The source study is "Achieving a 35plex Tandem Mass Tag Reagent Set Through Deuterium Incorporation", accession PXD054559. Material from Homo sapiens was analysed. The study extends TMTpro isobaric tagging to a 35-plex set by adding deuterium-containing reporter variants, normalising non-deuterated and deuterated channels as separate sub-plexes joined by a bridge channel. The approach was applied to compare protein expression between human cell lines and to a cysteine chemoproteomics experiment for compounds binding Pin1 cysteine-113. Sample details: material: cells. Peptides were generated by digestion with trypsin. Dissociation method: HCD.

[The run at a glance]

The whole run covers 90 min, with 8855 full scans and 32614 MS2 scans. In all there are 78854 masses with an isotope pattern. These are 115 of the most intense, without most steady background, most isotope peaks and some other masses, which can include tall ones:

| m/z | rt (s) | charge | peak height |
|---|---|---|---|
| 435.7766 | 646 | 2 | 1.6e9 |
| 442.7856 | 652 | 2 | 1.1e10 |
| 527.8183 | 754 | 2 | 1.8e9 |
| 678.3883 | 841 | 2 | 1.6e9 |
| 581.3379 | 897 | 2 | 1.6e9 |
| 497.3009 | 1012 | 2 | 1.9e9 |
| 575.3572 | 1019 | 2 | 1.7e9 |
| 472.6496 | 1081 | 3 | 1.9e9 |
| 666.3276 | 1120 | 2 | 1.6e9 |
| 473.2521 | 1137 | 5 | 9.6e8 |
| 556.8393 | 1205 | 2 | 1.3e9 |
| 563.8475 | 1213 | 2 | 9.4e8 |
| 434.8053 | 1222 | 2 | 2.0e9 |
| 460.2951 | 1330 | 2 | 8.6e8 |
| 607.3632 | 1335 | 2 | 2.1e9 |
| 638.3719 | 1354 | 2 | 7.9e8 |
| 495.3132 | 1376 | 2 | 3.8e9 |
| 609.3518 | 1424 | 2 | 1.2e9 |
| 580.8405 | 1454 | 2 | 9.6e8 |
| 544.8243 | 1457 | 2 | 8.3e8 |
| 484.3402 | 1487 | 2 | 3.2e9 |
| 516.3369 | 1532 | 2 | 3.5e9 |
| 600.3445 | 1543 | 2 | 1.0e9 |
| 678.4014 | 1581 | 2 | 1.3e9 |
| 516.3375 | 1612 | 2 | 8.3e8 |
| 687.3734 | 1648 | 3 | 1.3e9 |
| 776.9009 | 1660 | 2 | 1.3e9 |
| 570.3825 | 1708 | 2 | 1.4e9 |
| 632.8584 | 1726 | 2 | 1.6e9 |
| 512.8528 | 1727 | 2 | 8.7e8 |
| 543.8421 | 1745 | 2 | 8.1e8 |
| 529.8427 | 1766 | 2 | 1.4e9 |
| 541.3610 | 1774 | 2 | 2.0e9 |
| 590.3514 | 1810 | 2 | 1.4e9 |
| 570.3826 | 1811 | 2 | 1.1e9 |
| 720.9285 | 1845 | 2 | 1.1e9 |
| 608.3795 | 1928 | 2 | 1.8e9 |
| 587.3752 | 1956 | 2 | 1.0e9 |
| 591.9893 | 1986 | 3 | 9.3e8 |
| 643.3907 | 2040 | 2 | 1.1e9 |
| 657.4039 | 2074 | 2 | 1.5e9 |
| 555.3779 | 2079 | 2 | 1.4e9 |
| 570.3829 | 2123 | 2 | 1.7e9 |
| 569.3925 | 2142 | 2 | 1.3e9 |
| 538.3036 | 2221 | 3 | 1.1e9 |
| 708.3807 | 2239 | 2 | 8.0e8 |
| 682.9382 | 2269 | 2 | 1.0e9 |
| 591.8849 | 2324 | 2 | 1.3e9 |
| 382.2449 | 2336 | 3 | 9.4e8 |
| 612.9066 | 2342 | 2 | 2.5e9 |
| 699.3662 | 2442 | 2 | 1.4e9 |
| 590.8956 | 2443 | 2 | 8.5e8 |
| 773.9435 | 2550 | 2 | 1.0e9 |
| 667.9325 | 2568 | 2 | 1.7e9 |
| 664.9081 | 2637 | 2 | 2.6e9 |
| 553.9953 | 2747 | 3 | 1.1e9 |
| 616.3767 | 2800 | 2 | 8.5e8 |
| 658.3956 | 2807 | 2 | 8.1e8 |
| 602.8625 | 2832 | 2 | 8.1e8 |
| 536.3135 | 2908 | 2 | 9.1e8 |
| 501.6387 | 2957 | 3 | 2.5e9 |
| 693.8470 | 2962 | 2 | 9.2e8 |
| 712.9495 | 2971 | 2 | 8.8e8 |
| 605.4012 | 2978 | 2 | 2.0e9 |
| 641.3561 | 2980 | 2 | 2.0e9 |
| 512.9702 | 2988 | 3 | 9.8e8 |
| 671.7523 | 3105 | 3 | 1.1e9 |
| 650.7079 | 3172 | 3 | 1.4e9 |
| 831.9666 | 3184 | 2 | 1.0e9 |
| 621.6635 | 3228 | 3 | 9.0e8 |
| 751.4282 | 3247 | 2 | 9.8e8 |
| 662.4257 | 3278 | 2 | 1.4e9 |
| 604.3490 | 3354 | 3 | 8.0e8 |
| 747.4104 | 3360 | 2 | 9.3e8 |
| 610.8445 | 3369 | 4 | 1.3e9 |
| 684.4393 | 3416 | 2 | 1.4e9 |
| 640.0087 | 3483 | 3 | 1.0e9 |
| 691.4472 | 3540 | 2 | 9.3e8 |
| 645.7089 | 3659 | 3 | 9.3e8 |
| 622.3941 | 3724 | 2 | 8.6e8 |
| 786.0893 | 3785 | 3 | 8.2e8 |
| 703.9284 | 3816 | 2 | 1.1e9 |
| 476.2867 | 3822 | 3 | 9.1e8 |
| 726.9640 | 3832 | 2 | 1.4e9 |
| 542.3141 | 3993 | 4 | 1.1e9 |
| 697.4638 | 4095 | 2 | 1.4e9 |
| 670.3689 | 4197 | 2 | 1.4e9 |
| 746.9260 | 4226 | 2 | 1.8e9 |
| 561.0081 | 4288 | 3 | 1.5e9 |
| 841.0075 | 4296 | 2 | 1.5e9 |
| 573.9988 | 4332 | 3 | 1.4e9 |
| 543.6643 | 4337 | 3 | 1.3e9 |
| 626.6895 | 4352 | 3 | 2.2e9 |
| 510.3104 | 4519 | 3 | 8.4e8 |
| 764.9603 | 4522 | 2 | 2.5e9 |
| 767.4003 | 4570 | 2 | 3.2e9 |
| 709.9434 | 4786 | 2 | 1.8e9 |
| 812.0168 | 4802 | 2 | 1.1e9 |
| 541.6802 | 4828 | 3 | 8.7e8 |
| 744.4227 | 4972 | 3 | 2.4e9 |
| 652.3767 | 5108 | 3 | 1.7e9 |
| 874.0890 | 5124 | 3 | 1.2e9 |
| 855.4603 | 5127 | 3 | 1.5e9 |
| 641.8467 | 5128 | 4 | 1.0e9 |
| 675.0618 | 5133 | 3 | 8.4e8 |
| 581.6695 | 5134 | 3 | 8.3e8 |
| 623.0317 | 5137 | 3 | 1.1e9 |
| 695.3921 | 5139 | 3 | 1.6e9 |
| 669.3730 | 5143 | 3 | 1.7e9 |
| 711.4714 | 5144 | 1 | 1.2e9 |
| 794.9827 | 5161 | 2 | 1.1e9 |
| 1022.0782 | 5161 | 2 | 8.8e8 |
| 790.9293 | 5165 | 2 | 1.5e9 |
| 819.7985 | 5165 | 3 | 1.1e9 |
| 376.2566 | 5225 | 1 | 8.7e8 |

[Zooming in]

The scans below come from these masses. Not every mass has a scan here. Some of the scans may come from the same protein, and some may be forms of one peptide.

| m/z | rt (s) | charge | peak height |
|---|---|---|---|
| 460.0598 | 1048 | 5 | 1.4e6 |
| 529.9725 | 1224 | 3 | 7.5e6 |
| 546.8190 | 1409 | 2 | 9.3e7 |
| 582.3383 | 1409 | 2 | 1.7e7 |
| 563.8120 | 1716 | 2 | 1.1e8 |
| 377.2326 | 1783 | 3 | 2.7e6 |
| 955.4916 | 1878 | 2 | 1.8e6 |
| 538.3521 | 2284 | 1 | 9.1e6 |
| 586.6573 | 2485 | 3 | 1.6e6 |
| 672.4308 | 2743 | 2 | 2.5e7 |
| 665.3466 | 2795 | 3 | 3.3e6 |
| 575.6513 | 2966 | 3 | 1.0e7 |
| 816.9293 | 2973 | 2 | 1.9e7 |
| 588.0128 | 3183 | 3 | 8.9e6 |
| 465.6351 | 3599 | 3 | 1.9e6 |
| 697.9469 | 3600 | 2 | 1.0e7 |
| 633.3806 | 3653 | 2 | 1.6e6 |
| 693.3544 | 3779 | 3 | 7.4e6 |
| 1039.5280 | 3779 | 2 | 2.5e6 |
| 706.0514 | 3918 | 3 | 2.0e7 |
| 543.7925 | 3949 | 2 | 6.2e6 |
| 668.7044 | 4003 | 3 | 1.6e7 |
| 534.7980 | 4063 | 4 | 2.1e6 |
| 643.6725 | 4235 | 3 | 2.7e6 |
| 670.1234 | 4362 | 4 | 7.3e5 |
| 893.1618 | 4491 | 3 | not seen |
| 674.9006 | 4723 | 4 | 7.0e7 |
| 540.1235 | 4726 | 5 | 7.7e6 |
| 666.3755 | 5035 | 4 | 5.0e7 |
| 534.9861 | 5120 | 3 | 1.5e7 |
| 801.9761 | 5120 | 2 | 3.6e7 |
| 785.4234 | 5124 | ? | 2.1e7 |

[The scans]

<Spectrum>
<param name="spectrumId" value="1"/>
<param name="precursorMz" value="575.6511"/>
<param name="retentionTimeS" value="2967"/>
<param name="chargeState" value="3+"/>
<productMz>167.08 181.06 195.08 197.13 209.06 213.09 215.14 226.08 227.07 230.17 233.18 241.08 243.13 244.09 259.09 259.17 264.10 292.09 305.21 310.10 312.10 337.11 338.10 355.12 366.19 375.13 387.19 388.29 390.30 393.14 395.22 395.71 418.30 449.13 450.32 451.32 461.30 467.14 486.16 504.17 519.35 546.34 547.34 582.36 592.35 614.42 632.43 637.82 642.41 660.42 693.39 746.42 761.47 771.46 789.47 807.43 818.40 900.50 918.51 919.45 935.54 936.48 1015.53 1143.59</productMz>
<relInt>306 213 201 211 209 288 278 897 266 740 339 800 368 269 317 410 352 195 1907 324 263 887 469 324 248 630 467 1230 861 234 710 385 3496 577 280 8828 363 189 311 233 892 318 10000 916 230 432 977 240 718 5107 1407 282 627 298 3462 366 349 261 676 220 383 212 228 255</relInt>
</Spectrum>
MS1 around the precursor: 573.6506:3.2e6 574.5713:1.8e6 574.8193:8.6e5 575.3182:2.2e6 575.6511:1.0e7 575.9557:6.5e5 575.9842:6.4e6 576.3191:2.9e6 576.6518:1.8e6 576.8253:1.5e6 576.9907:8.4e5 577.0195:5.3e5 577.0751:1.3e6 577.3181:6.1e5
Plausible peptides:
1) (+304.21)-LELEEN(-17.03)QMK(+304.21), 70%
2) other, 30%
Source protein: ATP-binding cassette sub-family F member 2 (ABCF2, Q9UG63), if the peptide is right
Assigned peaks:
547.34 b2
451.32 y1
660.42 b3
418.30 b1
789.47 b4
305.21 cleaved tag
693.39 y3-NH3
632.43 a3
582.36 y2
226.08 int N(-17.03)Q
519.35 a2
337.11 int EN(-17.03)Q-H2O
390.30 a1
241.08 int EE-H2O
642.41 b3-H2O
918.51 b5
761.47 a4
395.71 y4-NH3^2
243.13 int EL
807.43 y4
355.12 int EN(-17.03)Q
259.09 int EE
771.46 b4-H2O
215.14 int EL-CO
227.07 int EN(-17.03)
900.50 b5-H2O
1143.59 b7
1015.53 b6
919.45 y5-NH3
936.48 y5
209.06 int EN(-17.03)-H2O

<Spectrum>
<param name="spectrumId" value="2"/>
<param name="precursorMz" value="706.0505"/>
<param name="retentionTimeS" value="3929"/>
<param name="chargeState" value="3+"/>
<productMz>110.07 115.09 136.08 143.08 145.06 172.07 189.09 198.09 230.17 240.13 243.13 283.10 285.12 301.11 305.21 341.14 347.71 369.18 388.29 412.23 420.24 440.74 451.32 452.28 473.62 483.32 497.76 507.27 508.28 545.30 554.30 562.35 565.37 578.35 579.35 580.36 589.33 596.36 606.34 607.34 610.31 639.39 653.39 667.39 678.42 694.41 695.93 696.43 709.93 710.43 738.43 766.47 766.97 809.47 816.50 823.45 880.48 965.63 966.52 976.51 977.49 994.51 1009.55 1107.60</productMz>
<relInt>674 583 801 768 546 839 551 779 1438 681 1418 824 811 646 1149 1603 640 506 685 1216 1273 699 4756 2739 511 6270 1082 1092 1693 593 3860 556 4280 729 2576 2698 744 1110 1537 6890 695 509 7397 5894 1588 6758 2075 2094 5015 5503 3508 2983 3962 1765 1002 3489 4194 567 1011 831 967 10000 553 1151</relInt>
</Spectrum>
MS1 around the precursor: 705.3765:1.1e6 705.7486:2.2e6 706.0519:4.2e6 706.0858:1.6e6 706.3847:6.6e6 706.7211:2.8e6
Plausible peptides:
1) (+304.21)-FLEEGNLEAAASEK(+304.21), 99%
Source protein: Oxysterol-binding protein-related protein 6 (OSBPL6, Q9BZF3)
Assigned peaks:
994.51 b6
694.41 b3
667.39 y3
451.32 y1
565.37 b2
880.48 b5
738.43 y4
823.45 b4
452.28 b1
580.36 y2
809.47 y5
1107.60 b7
305.21 cleaved tag
966.52 a6
977.49 b6-NH3
976.51 b6-H2O
283.10 int EGN-H2O
301.11 int EGN
562.35 y2-H2O
1009.55 y7

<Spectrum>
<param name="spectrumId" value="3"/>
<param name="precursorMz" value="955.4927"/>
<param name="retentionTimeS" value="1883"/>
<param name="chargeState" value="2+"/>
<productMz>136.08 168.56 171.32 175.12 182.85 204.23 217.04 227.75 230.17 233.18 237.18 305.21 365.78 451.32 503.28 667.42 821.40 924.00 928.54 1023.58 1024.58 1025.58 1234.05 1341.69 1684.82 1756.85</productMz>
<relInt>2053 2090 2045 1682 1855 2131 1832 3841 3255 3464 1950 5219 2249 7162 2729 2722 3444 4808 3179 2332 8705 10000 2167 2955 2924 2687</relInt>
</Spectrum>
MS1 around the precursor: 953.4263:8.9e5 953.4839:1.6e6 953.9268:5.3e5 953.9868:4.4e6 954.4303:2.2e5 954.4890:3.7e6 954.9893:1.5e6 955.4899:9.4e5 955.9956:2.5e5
Plausible peptides: unknown

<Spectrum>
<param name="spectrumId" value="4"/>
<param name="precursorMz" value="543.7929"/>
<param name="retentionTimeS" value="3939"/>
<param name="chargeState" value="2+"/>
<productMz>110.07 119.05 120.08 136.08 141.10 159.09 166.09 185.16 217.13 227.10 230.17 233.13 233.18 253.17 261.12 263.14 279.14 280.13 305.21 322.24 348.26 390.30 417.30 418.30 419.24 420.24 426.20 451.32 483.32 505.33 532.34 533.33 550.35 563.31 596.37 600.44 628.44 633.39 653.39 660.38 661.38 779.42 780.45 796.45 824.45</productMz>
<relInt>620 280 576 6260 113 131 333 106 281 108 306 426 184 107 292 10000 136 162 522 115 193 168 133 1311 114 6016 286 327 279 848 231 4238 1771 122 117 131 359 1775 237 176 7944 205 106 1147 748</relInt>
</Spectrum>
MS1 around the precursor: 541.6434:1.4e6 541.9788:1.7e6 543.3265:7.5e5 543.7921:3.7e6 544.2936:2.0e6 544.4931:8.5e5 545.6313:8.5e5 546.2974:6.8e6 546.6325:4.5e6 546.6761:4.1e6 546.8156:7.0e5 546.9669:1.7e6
Plausible peptides:
1) (+304.21)-EGIGYPF, 60%
2) other, 40%
Source protein: Endogenous retrovirus group K member 113 Pro protein (HERVK_113, P63121) (or a close relative), if the peptide is right
Assigned peaks:
263.14 y2
661.38 b4
136.08 imm. Y
633.39 a4
796.45 a5
824.45 b5
120.08 imm. F
305.21 cleaved tag
233.13 int YP-CO
166.09 y1
261.12 int YP
426.20 y3

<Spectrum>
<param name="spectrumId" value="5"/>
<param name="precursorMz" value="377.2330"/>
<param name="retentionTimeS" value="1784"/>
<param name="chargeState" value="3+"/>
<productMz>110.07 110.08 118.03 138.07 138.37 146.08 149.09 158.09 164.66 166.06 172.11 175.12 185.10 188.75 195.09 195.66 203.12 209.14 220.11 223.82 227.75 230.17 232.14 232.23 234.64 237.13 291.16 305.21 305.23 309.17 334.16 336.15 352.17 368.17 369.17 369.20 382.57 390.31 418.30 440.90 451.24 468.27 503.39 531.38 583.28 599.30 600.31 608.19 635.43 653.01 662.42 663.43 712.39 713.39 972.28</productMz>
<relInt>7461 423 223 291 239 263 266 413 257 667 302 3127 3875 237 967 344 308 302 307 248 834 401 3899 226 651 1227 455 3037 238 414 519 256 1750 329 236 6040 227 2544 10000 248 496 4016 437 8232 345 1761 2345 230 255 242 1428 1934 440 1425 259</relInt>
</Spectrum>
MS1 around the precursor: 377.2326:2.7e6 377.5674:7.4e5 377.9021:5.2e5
Plausible peptides:
1) (+304.21)-LLMVHGR, 99%
Source protein: Probable phospholipid-transporting ATPase IIA (ATP9A, O75110) (or a close relative)
Assigned peaks:
418.30 b1
531.38 b2
110.07 imm. H
369.20 y3
468.27 y4
232.14 y2
185.10 y3^2
175.12 y1
305.21 cleaved tag
390.31 a1
599.30 y5
352.17 y3-NH3
662.42 b3
237.13 int VH
195.09 int HG
234.64 y4^2
451.24 y4-NH3
712.39 y6
503.39 a2
158.09 y1-NH3
368.17 int MVH
209.14 int VH-CO

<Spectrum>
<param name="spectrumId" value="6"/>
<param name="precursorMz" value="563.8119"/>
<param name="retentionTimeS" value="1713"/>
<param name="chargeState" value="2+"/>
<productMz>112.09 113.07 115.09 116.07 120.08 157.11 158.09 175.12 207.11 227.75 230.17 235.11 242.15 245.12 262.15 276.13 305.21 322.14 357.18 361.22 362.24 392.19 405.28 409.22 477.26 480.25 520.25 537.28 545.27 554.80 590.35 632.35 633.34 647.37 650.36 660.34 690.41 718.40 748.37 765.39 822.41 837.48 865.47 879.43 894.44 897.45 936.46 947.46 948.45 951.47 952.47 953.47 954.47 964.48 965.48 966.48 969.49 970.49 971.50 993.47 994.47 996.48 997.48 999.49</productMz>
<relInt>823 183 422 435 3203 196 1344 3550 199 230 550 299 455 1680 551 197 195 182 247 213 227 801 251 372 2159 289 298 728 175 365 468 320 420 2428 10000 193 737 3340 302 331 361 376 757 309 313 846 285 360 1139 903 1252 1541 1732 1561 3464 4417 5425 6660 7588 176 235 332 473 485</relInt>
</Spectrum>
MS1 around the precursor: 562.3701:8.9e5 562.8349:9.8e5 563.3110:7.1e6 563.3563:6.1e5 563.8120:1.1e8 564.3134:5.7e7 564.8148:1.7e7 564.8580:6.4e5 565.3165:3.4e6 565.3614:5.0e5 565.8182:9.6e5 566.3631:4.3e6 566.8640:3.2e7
Plausible peptides:
1) (+304.21)-GDLGAFSR, 99%
Source protein: Peptidyl-prolyl cis-trans isomerase NIMA-interacting 1 (PIN1, Q13526)
Assigned peaks:
650.36 y6
175.12 y1
718.40 b5
120.08 imm. F
647.37 b4
477.26 b2
245.12 y2-NH3
158.09 y1-NH3
112.09 imm. R-NH3
392.19 y3-NH3
865.47 b6
690.41 a5
537.28 y5
262.15 y2
590.35 b3
242.15 int LGA
633.34 y6-NH3
837.48 a6
409.22 y3
554.80 precursor-H2O^2
765.39 y7
632.35 y6-H2O
748.37 y7-NH3
235.11 int FS
520.25 y5-NH3
480.25 y4
357.18 int DLGA
362.24 b1
207.11 int FS-CO
276.13 int GAF
157.11 y1-H2O
305.21 cleaved tag

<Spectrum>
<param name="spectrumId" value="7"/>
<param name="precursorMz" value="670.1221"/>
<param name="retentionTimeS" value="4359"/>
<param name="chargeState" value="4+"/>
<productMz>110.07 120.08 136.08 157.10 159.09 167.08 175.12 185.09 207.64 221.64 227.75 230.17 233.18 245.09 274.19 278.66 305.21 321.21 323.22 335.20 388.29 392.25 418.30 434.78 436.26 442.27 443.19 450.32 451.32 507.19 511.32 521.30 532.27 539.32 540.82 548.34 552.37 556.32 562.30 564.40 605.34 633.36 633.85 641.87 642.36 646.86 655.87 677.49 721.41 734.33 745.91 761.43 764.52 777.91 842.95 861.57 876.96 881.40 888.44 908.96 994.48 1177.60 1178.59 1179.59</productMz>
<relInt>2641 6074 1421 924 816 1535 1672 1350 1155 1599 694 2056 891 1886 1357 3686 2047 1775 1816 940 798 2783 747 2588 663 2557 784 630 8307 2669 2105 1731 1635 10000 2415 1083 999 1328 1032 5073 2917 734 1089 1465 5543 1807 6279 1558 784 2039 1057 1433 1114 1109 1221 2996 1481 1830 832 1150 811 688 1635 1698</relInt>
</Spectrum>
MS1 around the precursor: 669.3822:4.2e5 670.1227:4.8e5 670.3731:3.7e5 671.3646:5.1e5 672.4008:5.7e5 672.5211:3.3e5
Plausible peptides:
1) (+304.21)-MK(+304.21)PDETPM(+15.99)FDPSLLK(+304.21), 99%
Source protein: Glucosamine 6-phosphate N-acetyltransferase (GNPNAT1, Q96EK6)
Assigned peaks:
451.32 y1
655.87 b6^2
120.08 imm. F
564.40 y2
861.57 y5
605.34 b5^2
507.19 int PM(+15.99)FD
434.78 b2^2
540.82 b4^2
305.21 cleaved tag
646.86 b6-H2O^2
677.49 y3
908.96 b10^2
764.52 y4
777.91 b8^2
436.26 b1

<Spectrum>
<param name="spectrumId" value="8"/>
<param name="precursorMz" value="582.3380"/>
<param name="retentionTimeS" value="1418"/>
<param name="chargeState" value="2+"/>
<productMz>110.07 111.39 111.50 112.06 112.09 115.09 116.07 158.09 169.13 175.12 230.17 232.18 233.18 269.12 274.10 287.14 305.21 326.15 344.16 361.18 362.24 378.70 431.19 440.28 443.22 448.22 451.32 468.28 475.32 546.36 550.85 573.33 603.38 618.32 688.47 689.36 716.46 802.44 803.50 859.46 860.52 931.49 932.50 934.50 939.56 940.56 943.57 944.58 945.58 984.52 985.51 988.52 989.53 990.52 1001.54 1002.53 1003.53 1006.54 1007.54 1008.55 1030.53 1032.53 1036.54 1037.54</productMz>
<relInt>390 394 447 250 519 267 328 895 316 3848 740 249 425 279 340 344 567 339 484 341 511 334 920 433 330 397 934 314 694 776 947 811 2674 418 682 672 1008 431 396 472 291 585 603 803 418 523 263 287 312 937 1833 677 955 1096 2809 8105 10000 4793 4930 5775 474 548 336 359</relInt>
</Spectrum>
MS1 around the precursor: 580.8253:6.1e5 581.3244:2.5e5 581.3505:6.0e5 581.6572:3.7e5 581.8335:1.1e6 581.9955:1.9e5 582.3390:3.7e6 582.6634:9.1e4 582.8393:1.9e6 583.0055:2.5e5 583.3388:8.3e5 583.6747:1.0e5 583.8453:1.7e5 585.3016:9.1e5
Plausible peptides:
1) (+304.21)-GLAGISGER, 99%
Source protein: CCA tRNA nucleotidyltransferase 1, mitochondrial (TRNT1, Q96Q11)
Assigned peaks:
175.12 y1
603.38 b4
716.46 b5
431.19 y4-NH3
158.09 y1-NH3
573.33 precursor-H2O^2
546.36 b3
475.32 b2
688.47 a5
689.36 y7
305.21 cleaved tag
112.09 imm. R-NH3
362.24 b1
344.16 y3-NH3
802.44 y8
618.32 y6
448.22 y4
287.14 y2-NH3
361.18 y3
274.10 int SGE
860.52 b7

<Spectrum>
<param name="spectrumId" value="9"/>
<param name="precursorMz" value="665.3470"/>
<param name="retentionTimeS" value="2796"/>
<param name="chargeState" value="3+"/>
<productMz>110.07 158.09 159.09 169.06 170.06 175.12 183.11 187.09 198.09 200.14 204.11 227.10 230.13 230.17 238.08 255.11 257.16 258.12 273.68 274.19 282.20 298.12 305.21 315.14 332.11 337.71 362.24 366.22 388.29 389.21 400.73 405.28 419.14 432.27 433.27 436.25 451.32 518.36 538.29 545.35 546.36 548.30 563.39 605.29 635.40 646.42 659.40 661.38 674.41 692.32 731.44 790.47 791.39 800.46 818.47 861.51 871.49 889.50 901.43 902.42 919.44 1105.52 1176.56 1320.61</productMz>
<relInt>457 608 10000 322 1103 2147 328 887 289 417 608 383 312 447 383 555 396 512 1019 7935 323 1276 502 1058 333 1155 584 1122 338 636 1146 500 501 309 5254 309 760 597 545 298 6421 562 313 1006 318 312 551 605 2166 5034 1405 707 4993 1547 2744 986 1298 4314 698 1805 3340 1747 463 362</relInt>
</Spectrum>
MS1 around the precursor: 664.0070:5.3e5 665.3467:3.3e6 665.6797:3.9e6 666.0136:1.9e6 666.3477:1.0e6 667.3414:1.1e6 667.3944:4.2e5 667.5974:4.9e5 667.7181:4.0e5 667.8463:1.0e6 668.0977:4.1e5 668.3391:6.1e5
Plausible peptides:
1) (+304.21)-GALQGSAWQVSSEDVR, 99%
Source protein: Ribosomal biogenesis protein LAS1L (LAS1L, Q9Y4W2)
Assigned peaks:
159.09 imm. W
274.19 y2
546.36 b3
433.27 b2
692.32 y6
791.39 y7
889.50 b7
919.44 y8
818.47 b6
674.41 b4
175.12 y1
902.42 y8-NH3
1105.52 y9
800.46 b6-H2O
731.44 b5
871.49 b7-H2O
315.14 int WQ
605.29 y5
861.51 a7
790.47 a6
901.43 y8-H2O
389.21 y3
158.09 y1-NH3
518.36 a3
362.24 b1
258.12 int AW
305.21 cleaved tag
419.14 int SSED
405.28 a2
1176.56 y10
257.16 y2-NH3
1320.61 y12
332.11 int SED
646.42 a4
230.13 int AW-CO

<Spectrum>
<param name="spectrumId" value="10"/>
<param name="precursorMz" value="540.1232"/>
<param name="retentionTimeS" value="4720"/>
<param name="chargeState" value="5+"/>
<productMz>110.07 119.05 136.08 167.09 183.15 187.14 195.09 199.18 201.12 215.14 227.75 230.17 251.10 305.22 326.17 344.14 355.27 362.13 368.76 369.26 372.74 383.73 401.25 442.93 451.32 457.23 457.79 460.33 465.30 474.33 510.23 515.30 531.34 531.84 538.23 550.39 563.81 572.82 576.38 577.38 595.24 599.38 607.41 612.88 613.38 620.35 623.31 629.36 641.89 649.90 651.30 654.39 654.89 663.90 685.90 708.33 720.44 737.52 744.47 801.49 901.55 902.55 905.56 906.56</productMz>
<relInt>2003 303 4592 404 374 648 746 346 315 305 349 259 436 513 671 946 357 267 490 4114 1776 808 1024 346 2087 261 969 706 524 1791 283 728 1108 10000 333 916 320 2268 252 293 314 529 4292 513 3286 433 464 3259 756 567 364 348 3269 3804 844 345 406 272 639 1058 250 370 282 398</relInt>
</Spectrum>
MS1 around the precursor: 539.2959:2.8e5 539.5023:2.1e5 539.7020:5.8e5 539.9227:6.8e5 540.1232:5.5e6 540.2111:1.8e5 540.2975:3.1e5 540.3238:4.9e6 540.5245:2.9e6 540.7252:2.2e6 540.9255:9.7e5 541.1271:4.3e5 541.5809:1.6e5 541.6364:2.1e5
Plausible peptides:
1) (+304.21)-K(+304.21)PIDYTILDDIGHGVK(+304.21), 99%
Source protein: Abl interactor 2 (ABI2, Q9NYB9)
Assigned peaks:
531.84 b4^2
136.08 imm. Y
607.41 y3
369.26 b1^2
663.90 b6^2
613.38 b5^2
654.89 b6-H2O^2
629.36 y9^2
572.82 y8^2
451.32 y1
110.07 imm. H
474.33 b3^2
372.74 y4^2
801.49 y5
401.25 y5^2
457.79 y6^2
344.14 int LDD
550.39 y2
685.90 y10^2
195.09 int GH
515.30 y7^2
326.17 int PID
187.14 int TI-CO
744.47 y4
305.22 cleaved tag
620.35 y9-H2O^2
720.44 b7^2
167.09 int GH-CO
563.81 y8-H2O^2
215.14 int TI
737.52 b1
457.23 int ILDD

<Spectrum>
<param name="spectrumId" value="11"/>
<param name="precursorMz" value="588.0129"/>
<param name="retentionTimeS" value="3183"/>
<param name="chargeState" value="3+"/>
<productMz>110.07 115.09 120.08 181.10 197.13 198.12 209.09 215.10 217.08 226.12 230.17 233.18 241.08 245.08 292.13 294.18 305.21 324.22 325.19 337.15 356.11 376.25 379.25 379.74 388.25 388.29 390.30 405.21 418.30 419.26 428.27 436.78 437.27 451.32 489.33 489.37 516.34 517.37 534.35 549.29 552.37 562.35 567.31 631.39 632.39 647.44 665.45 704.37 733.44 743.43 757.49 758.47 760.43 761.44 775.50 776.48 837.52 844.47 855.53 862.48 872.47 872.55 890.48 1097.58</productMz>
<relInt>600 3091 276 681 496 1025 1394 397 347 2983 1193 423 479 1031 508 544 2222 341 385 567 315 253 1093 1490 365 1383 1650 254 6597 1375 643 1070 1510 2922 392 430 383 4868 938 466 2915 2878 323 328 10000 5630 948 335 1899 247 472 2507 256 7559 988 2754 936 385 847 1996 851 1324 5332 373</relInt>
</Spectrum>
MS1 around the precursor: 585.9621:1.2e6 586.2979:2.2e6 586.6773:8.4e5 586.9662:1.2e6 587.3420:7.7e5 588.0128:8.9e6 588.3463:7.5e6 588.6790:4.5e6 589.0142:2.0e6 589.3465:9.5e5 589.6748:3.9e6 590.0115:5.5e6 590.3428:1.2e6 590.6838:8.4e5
Plausible peptides: not identified

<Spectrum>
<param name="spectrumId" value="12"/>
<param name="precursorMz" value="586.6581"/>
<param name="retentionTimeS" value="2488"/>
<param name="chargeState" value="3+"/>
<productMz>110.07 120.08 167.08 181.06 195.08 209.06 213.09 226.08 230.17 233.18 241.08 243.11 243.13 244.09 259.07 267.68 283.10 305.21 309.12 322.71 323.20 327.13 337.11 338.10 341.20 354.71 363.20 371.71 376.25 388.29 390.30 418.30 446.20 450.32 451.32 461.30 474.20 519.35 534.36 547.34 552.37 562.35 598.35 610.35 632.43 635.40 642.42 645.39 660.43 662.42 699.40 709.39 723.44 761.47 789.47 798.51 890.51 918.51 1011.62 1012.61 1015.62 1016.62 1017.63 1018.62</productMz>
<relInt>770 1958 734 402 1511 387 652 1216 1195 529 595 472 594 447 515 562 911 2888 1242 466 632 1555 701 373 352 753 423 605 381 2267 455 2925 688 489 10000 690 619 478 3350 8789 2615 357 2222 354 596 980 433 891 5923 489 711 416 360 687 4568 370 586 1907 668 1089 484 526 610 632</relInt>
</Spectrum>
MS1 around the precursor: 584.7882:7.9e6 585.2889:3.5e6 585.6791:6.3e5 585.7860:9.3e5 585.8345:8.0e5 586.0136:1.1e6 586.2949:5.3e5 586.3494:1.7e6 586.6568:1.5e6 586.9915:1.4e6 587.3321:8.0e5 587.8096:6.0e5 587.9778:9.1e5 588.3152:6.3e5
Plausible peptides:
1) (+304.21)-LELEENQM(+15.99)K(+304.21), 99%
Source protein: ATP-binding cassette sub-family F member 2 (ABCF2, Q9UG63)
Assigned peaks:
451.32 y1
547.34 b2
660.43 b3
789.47 b4
534.36 y2-CH4SO
418.30 b1
305.21 cleaved tag
598.35 y2
918.51 b5
226.08 int EN-H2O
761.47 a4
632.43 a3
243.13 int EL
890.51 a5
662.42 y3-CH4SO
519.35 a2
243.11 int NQ
390.30 a1
244.09 int EN
642.42 b3-H2O
709.39 y3-NH3

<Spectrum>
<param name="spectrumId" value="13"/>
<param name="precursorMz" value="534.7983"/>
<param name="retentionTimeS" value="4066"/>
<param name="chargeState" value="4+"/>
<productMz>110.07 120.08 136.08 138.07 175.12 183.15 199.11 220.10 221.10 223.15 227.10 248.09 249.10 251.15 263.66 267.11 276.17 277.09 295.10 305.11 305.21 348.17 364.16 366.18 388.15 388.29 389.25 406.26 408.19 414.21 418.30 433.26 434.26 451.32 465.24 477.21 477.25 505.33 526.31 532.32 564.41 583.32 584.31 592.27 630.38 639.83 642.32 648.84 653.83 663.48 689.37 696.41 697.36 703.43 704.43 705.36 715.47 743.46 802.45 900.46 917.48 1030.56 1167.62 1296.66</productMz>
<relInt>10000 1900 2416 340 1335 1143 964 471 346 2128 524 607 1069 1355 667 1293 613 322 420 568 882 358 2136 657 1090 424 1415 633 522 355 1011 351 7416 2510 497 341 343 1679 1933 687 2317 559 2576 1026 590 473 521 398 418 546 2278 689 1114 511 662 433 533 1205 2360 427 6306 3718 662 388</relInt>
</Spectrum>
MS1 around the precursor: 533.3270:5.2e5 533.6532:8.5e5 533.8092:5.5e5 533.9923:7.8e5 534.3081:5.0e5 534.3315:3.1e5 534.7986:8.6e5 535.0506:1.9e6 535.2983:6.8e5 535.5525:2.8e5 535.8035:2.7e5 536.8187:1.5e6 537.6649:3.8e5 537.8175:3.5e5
Plausible peptides:
1) (+304.21)-EVPIPEHIDIYHLTR, 99%
Source protein: ATP-binding cassette sub-family F member 2 (ABCF2, Q9UG63)
Assigned peaks:
110.07 imm. H
434.26 b1
917.48 y7
1030.56 y8
584.31 y9^2
136.08 imm. Y
802.45 y6
689.37 y5
364.16 int PEH
223.15 int HI-CO
526.31 y4
505.33 a2
389.25 y3
251.15 int HI
175.12 y1
267.11 int EH
743.46 b4
697.36 y11^2
249.10 int EH-H2O
592.27 int PEHID
199.11 int PE-CO
305.21 cleaved tag
263.66 y4^2
1167.62 y9
366.18 int HID
406.26 a1
276.17 y2
630.38 b3
227.10 int PE
465.24 y11^3
639.83 y10-H2O^2
705.36 int PEHIDI
900.46 y7-NH3
648.84 y10^2
1296.66 y10
414.21 int IYH
477.25 int IPEH

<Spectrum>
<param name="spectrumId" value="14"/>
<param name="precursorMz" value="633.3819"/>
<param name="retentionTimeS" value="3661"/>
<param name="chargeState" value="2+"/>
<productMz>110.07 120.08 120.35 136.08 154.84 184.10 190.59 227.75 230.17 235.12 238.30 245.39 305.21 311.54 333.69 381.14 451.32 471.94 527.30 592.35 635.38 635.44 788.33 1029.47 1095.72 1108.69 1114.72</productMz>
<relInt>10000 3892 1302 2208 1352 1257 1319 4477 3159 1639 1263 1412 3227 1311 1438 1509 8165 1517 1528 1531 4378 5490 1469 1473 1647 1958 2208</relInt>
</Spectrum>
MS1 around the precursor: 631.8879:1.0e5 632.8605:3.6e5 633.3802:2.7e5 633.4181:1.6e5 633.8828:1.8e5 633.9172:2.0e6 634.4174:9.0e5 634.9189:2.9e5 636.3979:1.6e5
Plausible peptides: not identified

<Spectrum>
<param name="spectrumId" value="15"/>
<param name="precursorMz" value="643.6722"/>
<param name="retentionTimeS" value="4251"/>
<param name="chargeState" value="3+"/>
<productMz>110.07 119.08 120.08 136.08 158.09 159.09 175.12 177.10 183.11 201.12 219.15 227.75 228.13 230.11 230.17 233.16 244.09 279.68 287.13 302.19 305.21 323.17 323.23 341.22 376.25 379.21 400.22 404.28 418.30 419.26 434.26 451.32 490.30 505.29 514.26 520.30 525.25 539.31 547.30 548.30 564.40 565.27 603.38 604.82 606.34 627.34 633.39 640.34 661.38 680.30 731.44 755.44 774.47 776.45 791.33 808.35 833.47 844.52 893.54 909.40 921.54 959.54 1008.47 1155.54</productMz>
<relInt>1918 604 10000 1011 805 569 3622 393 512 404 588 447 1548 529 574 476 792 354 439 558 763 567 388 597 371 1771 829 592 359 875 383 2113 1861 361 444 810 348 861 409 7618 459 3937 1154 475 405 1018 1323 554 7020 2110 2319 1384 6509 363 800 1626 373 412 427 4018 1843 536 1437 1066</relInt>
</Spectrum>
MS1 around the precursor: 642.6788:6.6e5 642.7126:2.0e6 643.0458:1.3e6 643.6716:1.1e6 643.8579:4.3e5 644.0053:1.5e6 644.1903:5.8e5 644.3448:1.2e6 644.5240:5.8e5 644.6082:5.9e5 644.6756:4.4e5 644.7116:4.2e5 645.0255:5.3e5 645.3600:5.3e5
Plausible peptides:
1) (+304.21)-NEILFVTQDGEGFR, 99%
Source protein: Inhibitor of Bruton tyrosine kinase (IBTK, Q9P2D0)
Assigned peaks:
120.08 imm. F
548.30 b2
661.38 b3
774.47 b4
909.40 y8
565.27 y5
175.12 y1
680.30 y6
921.54 b5
379.21 y3
808.35 y7
1008.47 y9
633.39 a3
1155.54 y10
419.26 b1
520.30 a2
158.09 y1-NH3
791.33 y7-NH3
244.09 int QD
305.21 cleaved tag
230.11 int TQ
183.11 int VT-H2O
893.54 a5
201.12 int VT

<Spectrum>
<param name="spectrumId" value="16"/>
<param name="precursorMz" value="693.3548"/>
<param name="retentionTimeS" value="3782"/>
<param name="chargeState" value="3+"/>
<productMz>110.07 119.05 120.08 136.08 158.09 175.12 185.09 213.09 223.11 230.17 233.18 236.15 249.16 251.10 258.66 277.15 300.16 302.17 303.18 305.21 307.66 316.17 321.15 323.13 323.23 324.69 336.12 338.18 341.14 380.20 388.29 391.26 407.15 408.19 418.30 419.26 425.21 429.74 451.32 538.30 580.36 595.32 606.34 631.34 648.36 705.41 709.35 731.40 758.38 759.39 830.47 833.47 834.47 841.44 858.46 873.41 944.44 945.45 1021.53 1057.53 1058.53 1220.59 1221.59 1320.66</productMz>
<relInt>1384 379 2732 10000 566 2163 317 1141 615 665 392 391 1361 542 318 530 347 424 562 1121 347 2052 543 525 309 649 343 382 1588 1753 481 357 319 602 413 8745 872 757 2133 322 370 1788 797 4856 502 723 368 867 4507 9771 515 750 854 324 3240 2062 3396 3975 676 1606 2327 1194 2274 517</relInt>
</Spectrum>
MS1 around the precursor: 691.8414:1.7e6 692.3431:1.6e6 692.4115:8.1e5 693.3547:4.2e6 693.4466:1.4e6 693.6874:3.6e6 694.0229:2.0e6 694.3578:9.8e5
Plausible peptides:
1) (+304.21)-NPDQVYLADYGLSYR, 99%
Source protein: Serine/threonine-protein kinase VRK2 (VRK2, Q86Y07)
Assigned peaks:
136.08 imm. Y
759.39 b4
419.26 b1
631.34 b3
758.38 y6
945.45 y8+i
944.44 y8
858.46 b5
175.12 y1
873.41 y7
595.32 y5
1057.53 y9
341.14 int PDQ
249.16 int YL-CO
1220.59 y10
213.09 int PD
305.21 cleaved tag
425.21 y3
731.40 a4
1021.53 b6
223.11 int SY-CO
408.19 y3-NH3
158.09 y1-NH3
321.15 y2-NH3
251.10 int SY
277.15 int YL
1320.66 b9
830.47 a5
338.18 y2
391.26 a1
300.16 int LAD
336.12 int DYG
841.44 b5-NH3
538.30 y4
407.15 int ADYG
185.09 int PD-CO

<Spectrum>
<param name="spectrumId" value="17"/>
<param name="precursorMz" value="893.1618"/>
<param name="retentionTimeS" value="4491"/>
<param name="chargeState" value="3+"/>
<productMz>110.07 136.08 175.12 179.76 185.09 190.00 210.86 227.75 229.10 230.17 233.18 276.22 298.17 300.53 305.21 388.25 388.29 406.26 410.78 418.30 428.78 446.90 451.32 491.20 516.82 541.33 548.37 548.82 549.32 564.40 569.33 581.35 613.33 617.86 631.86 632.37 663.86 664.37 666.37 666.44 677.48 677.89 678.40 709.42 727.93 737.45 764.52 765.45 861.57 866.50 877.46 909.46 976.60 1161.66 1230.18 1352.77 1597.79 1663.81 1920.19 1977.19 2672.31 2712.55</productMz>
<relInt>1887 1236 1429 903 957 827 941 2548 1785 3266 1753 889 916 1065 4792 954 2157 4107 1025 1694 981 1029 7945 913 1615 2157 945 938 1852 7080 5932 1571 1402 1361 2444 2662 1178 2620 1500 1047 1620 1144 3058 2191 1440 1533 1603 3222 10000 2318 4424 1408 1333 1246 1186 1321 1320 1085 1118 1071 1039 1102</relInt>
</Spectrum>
Same neutral mass as scan 7, in a different charge state, but 2 min later. A modification may sit on another residue here, which would move the fragments between the two sites. Shared peaks include scan 7's y1, y2, y3, y4 and y5.
Plausible peptides:
1) (+304.21)-M(+15.99)K(+304.21)PDETPMFDPSLLK(+304.21), 99%
Source protein: Glucosamine 6-phosphate N-acetyltransferase (GNPNAT1, Q96EK6)
Assigned peaks:
861.57 y5
451.32 y1
564.40 y2
305.21 cleaved tag
677.48 y3
764.52 y4
613.33 b5^2
976.60 y6
663.86 b6^2
548.82 b4^2
298.17 int PSL
491.20 int PMFD

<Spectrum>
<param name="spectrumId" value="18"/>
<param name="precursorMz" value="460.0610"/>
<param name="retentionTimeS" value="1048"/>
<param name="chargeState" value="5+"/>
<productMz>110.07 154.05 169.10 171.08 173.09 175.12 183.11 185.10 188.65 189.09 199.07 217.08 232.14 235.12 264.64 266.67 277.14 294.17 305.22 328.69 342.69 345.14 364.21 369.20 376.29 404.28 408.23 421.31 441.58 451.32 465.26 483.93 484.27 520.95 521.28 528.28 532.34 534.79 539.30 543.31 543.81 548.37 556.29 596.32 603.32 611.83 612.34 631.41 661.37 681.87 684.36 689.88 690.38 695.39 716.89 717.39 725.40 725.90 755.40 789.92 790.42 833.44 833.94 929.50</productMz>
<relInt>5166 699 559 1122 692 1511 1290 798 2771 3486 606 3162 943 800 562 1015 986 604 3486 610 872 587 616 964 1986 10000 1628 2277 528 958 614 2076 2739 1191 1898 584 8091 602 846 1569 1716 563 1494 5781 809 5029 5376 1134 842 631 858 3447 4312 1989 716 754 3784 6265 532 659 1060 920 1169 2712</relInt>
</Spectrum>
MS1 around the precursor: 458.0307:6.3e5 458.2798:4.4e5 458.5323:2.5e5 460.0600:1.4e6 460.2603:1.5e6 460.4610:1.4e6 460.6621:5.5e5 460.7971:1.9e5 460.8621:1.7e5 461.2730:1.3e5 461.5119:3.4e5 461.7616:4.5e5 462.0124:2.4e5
Plausible peptides:
1) (+304.21)-VQVSEAGVHRPHVGGIHGR, 99%
Source protein: E3 ubiquitin-protein ligase UHRF2 (UHRF2, Q96PU4)
Assigned peaks:
404.28 b1
532.34 b2
725.90 y14^2+i
596.32 y6
612.34 y11^2+i
110.07 imm. H
611.83 y11^2
690.38 y13^2+i
725.40 y14^2
189.09 int SE-CO
305.22 cleaved tag
689.88 y13^2
217.08 int SE
484.27 y14^3+i
929.50 y9
483.93 y14^3
695.39 y7
376.29 a1
543.81 y10^2+i
408.23 y11^3
543.31 y10^2
175.12 y1
833.94 y16^2+i
631.41 b3
790.42 y15^2+i
369.20 y3
232.14 y2
833.44 y16^2
539.30 y5
661.37 y12^2
603.32 y11-NH3^2
235.12 int PH
185.10 y3^2
717.39 y14-NH3^2+i
716.89 y14-NH3^2
789.92 y15^2
465.26 y9^2
199.07 int SE-H2O
294.17 int HR
534.79 y10-NH3^2
345.14 int SEAG
528.28 int HRPH

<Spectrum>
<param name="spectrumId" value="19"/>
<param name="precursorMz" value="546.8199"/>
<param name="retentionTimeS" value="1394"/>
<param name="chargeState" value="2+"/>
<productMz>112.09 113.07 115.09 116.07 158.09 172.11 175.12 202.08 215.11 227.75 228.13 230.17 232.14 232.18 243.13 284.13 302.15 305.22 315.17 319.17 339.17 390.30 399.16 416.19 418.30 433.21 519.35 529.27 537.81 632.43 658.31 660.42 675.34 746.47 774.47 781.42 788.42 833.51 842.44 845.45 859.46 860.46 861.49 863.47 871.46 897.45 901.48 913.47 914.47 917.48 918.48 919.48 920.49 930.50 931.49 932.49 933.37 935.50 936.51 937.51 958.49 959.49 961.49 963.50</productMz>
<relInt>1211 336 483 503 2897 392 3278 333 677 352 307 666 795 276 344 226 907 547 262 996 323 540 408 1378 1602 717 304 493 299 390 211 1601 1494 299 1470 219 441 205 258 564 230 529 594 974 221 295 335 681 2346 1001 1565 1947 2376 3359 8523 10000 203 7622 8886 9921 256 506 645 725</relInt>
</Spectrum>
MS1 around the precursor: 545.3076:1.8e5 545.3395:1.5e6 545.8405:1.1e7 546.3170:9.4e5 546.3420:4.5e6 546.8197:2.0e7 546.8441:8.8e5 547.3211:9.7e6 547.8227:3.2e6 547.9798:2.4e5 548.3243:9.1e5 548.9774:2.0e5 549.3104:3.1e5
Plausible peptides:
1) (+304.21)-LELNSGR, 95%
Source protein: ATP-binding cassette sub-family F member 2 (ABCF2, Q9UG63)
Assigned peaks:
175.12 y1
158.09 y1-NH3
418.30 b1
660.42 b3
675.34 y6
774.47 b4
416.19 y4-NH3
112.09 imm. R-NH3
319.17 y3
302.15 y3-NH3
232.14 y2
433.21 y4
215.11 y2-NH3
305.22 cleaved tag
390.30 a1
529.27 y5-NH3
632.43 a3
519.35 a2
537.81 precursor-H2O^2
746.47 a4
315.17 int LNS
658.31 y6-NH3

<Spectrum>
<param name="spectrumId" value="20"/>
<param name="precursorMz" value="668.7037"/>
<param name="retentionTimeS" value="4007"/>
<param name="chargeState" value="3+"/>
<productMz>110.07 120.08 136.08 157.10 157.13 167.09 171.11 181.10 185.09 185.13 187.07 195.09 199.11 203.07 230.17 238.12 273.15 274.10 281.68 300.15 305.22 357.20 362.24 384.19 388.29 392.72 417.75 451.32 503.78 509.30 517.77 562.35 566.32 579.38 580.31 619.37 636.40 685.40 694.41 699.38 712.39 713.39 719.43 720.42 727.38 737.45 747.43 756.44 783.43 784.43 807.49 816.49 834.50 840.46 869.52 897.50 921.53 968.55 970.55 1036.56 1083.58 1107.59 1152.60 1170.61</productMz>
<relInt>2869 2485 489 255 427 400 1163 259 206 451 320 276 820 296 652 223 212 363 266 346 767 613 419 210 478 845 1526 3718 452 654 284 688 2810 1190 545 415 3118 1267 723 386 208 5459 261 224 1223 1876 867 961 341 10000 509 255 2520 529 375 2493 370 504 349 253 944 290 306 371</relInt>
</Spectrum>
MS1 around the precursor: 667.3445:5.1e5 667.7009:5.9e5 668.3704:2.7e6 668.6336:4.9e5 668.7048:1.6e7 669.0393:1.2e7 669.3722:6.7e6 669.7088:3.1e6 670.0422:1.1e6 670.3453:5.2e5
Plausible peptides:
1) (+304.21)-GFGFAIADSPTGQK(+304.21), 99%
Source protein: Membrane-associated guanylate kinase, WW and PDZ domain-containing protein 3 (MAGI3, Q5TCQ9)
Assigned peaks:
784.43 b5
713.39 b4
451.32 y1
636.40 y3
566.32 b3
834.50 y5
120.08 imm. F
737.45 y4
417.75 y5^2
685.40 a4
579.38 y2
171.11 int PT-CO
756.44 a5
1083.58 b8
199.11 int PT
305.22 cleaved tag
562.35 y2-NH3
509.30 b2
968.55 b7
185.13 int AI
157.13 int AI-CO
362.24 b1
619.37 y3-NH3
1170.61 b9
921.53 y6
274.10 int ADS
300.15 int IAD
187.07 int AD
1152.60 b9-H2O
203.07 int DS
1107.59 y8
281.68 y2-NH3^2
719.43 y4-H2O
181.10 int PT-H2O
816.49 y5-H2O
157.10 int SP-CO
1036.56 y7
720.42 y4-NH3
384.19 int PTGQ
185.09 int SP

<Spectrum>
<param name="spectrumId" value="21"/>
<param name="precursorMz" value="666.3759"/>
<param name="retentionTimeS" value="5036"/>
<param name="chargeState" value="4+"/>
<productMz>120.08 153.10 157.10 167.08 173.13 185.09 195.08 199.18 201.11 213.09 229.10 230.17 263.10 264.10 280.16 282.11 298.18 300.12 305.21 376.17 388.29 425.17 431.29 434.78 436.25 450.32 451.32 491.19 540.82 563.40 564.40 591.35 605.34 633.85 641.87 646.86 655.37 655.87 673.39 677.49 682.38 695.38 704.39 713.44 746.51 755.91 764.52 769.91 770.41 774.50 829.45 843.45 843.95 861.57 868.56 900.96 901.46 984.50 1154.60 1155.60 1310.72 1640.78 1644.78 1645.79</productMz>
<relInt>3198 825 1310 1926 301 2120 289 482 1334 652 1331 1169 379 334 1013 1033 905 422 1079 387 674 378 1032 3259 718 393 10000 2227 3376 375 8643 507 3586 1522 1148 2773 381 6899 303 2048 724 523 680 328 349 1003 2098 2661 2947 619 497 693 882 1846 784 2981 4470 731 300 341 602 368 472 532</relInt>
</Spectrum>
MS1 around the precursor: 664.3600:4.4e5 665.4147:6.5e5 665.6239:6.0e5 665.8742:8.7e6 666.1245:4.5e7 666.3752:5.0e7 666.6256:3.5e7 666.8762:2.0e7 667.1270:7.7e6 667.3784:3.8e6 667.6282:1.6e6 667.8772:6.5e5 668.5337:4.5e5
Plausible peptides:
1) (+304.21)-MK(+304.21)PDETPMFDPSLLK(+304.21) via the M+1 peak, 99%
Source protein: Glucosamine 6-phosphate N-acetyltransferase (GNPNAT1, Q96EK6)
Assigned peaks:
451.32 y1
564.40 y2
655.87 b6^2
901.46 b10^2+i
605.34 b5^2
540.82 b4^2
434.78 b2^2
120.08 imm. F
900.96 b10^2
770.41 b8^2+i
646.86 b6-H2O^2
769.91 b8^2
491.19 int PMFD
185.09 int PS
764.52 y4
677.49 y3
167.08 int PS-H2O
861.57 y5
201.11 int PM-CO
229.10 int PM
157.10 int PS-CO
305.21 cleaved tag
282.11 int DPS-H2O
431.29 y5^2
280.16 int PSL-H2O
298.18 int PSL
843.95 b9^2+i
868.56 b2
984.50 b12-NH3^2
436.25 b1
843.45 b9^2
704.39 b7^2
213.09 int PD
1310.72 b6
695.38 b7-H2O^2
300.12 int DPS
376.17 int PMF
263.10 int FD
746.51 y4-H2O

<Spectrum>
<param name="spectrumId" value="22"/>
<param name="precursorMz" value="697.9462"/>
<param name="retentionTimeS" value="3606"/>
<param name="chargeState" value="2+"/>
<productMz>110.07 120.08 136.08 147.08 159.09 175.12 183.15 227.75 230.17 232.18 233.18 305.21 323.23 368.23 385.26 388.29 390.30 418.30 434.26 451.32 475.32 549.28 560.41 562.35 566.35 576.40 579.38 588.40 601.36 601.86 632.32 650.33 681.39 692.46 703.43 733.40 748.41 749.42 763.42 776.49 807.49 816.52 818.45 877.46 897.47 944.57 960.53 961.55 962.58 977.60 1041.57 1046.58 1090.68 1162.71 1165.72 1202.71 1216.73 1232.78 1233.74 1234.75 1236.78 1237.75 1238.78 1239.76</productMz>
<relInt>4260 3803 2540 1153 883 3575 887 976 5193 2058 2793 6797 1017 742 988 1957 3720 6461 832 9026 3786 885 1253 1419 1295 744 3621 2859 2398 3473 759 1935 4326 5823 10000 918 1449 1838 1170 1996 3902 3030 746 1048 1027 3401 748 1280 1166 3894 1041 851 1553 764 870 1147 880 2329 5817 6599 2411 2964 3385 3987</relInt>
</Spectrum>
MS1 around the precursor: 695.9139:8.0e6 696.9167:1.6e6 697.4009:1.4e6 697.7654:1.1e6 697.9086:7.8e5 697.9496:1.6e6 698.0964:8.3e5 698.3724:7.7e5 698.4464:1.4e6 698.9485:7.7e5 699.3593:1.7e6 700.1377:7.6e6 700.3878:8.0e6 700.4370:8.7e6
Plausible peptides:
1) (+304.21)-LGIDLQK(+304.21), 99%
Source protein: Serine/threonine-protein kinase VRK2 (VRK2, Q86Y07)
Assigned peaks:
703.43 b4
451.32 y1
305.21 cleaved tag
418.30 b1
692.46 y3
807.49 y4
977.60 y6
475.32 b2
390.30 a1
579.38 y2
944.57 b6
816.52 b5
588.40 b3
562.35 y2-NH3
560.41 a3

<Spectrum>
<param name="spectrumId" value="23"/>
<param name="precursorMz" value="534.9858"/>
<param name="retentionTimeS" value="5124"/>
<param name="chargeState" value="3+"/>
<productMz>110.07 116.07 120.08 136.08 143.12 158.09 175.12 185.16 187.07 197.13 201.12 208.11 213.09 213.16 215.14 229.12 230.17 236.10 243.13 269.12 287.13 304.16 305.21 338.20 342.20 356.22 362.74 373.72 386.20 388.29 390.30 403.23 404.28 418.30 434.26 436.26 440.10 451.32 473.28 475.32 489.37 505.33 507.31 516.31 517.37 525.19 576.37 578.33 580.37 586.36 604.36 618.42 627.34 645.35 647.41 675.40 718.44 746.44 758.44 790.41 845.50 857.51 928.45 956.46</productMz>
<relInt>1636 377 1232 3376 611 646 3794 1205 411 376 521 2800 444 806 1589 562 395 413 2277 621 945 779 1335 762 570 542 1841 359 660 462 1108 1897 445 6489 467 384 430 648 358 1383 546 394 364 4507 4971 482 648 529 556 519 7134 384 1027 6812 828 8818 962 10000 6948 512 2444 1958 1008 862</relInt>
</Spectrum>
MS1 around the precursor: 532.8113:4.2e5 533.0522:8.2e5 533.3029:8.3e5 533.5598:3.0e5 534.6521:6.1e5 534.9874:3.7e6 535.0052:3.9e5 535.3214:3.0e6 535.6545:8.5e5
Plausible peptides:
1) (+304.21)-LGEAAVLEIVER, 99%
Source protein: Acid sphingomyelinase-like phosphodiesterase 3b (SMPDL3B, Q92485)
Assigned peaks:
746.44 b5
675.40 b4
604.36 b3
758.44 y6
645.35 y5
418.30 b1
516.31 y4
175.12 y1
845.50 b6
243.13 int LE
857.51 y7
403.23 y3
215.14 int LE-CO
475.32 b2
305.21 cleaved tag
185.16 int VL-CO
390.30 a1
627.34 y5-H2O
718.44 a5
287.13 y2-NH3
647.41 a4
213.16 int VL
304.16 y2
338.20 int LEI-H2O
386.20 y3-NH3
576.37 a3
158.09 y1-NH3
342.20 int VLE
229.12 int VE
356.22 int LEI
201.12 int VE-CO
187.07 int GE

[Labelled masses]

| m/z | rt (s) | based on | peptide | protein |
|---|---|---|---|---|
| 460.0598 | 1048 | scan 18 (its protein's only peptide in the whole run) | (+304.21)-VQVSEAGVHRPHVGGIHGR | UHRF2 (rests on one peptide) |
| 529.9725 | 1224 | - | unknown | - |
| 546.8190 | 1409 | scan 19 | (+304.21)-LELNSGR | ABCF2 |
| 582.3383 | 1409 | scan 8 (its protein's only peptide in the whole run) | (+304.21)-GLAGISGER | TRNT1 (rests on one peptide) |
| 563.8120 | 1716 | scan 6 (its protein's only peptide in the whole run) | (+304.21)-GDLGAFSR | PIN1 (rests on one peptide) |
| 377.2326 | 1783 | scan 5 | (+304.21)-LLMVHGR | ATP9A (or a close relative) |
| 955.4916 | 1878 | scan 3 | unknown | - |
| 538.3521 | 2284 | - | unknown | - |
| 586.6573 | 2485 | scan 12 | (+304.21)-LELEENQM(+15.99)K(+304.21) | ABCF2 |
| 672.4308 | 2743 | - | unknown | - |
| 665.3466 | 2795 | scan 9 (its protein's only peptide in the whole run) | (+304.21)-GALQGSAWQVSSEDVR | LAS1L (rests on one peptide) |
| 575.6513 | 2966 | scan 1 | (+304.21)-LELEEN(-17.03)QMK(+304.21) (uncertain) | ABCF2, if the peptide is right |
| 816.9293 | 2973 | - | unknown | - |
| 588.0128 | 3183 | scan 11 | unknown | - |
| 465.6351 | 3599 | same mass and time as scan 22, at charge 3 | (+304.21)-LGIDLQK(+304.21) | VRK2 |
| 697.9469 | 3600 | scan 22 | (+304.21)-LGIDLQK(+304.21) | VRK2 |
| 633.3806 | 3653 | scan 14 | unknown | - |
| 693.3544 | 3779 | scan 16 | (+304.21)-NPDQVYLADYGLSYR | VRK2 |
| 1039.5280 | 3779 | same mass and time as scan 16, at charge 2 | (+304.21)-NPDQVYLADYGLSYR | VRK2 |
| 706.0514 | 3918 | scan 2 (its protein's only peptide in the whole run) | (+304.21)-FLEEGNLEAAASEK(+304.21) | OSBPL6 (rests on one peptide) |
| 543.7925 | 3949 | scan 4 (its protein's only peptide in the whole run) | (+304.21)-EGIGYPF (uncertain) | HERVK_113 (or a close relative), if the peptide is right (rests on one peptide) |
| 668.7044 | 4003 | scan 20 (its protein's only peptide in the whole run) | (+304.21)-GFGFAIADSPTGQK(+304.21) | MAGI3 (rests on one peptide) |
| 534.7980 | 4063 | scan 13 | (+304.21)-EVPIPEHIDIYHLTR | ABCF2 |
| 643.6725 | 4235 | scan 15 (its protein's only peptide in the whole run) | (+304.21)-NEILFVTQDGEGFR | IBTK (rests on one peptide) |
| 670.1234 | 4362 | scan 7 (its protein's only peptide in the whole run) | (+304.21)-MK(+304.21)PDETPM(+15.99)FDPSLLK(+304.21) | GNPNAT1 (rests on one peptide) |
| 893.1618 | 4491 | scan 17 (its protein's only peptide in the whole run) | (+304.21)-M(+15.99)K(+304.21)PDETPMFDPSLLK(+304.21) | GNPNAT1 (rests on one peptide) |
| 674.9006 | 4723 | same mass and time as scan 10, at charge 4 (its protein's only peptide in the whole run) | (+304.21)-K(+304.21)PIDYTILDDIGHGVK(+304.21) | ABI2 (rests on one peptide) |
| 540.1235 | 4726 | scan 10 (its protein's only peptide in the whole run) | (+304.21)-K(+304.21)PIDYTILDDIGHGVK(+304.21) | ABI2 (rests on one peptide) |
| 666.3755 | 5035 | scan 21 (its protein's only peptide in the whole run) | (+304.21)-MK(+304.21)PDETPMFDPSLLK(+304.21) via the M+1 peak | GNPNAT1 (rests on one peptide) |
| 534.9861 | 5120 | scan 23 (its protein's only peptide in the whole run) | (+304.21)-LGEAAVLEIVER | SMPDL3B (rests on one peptide) |
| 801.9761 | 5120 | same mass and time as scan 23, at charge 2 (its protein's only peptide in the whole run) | (+304.21)-LGEAAVLEIVER | SMPDL3B (rests on one peptide) |
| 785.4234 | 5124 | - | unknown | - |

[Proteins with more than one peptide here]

- Scans 12, 13 and 19: 3 peptides of ATP-binding cassette sub-family F member 2 (ABCF2, Q9UG63). These scans cover residues 106-112, 135-149 and 318-326 of its 623 residues. Scan 1 may belong here too.
- Scans 16 and 22: 2 peptides of Serine/threonine-protein kinase VRK2 (VRK2, Q86Y07). These scans cover residues 124-130 and 178-192 of its 508 residues.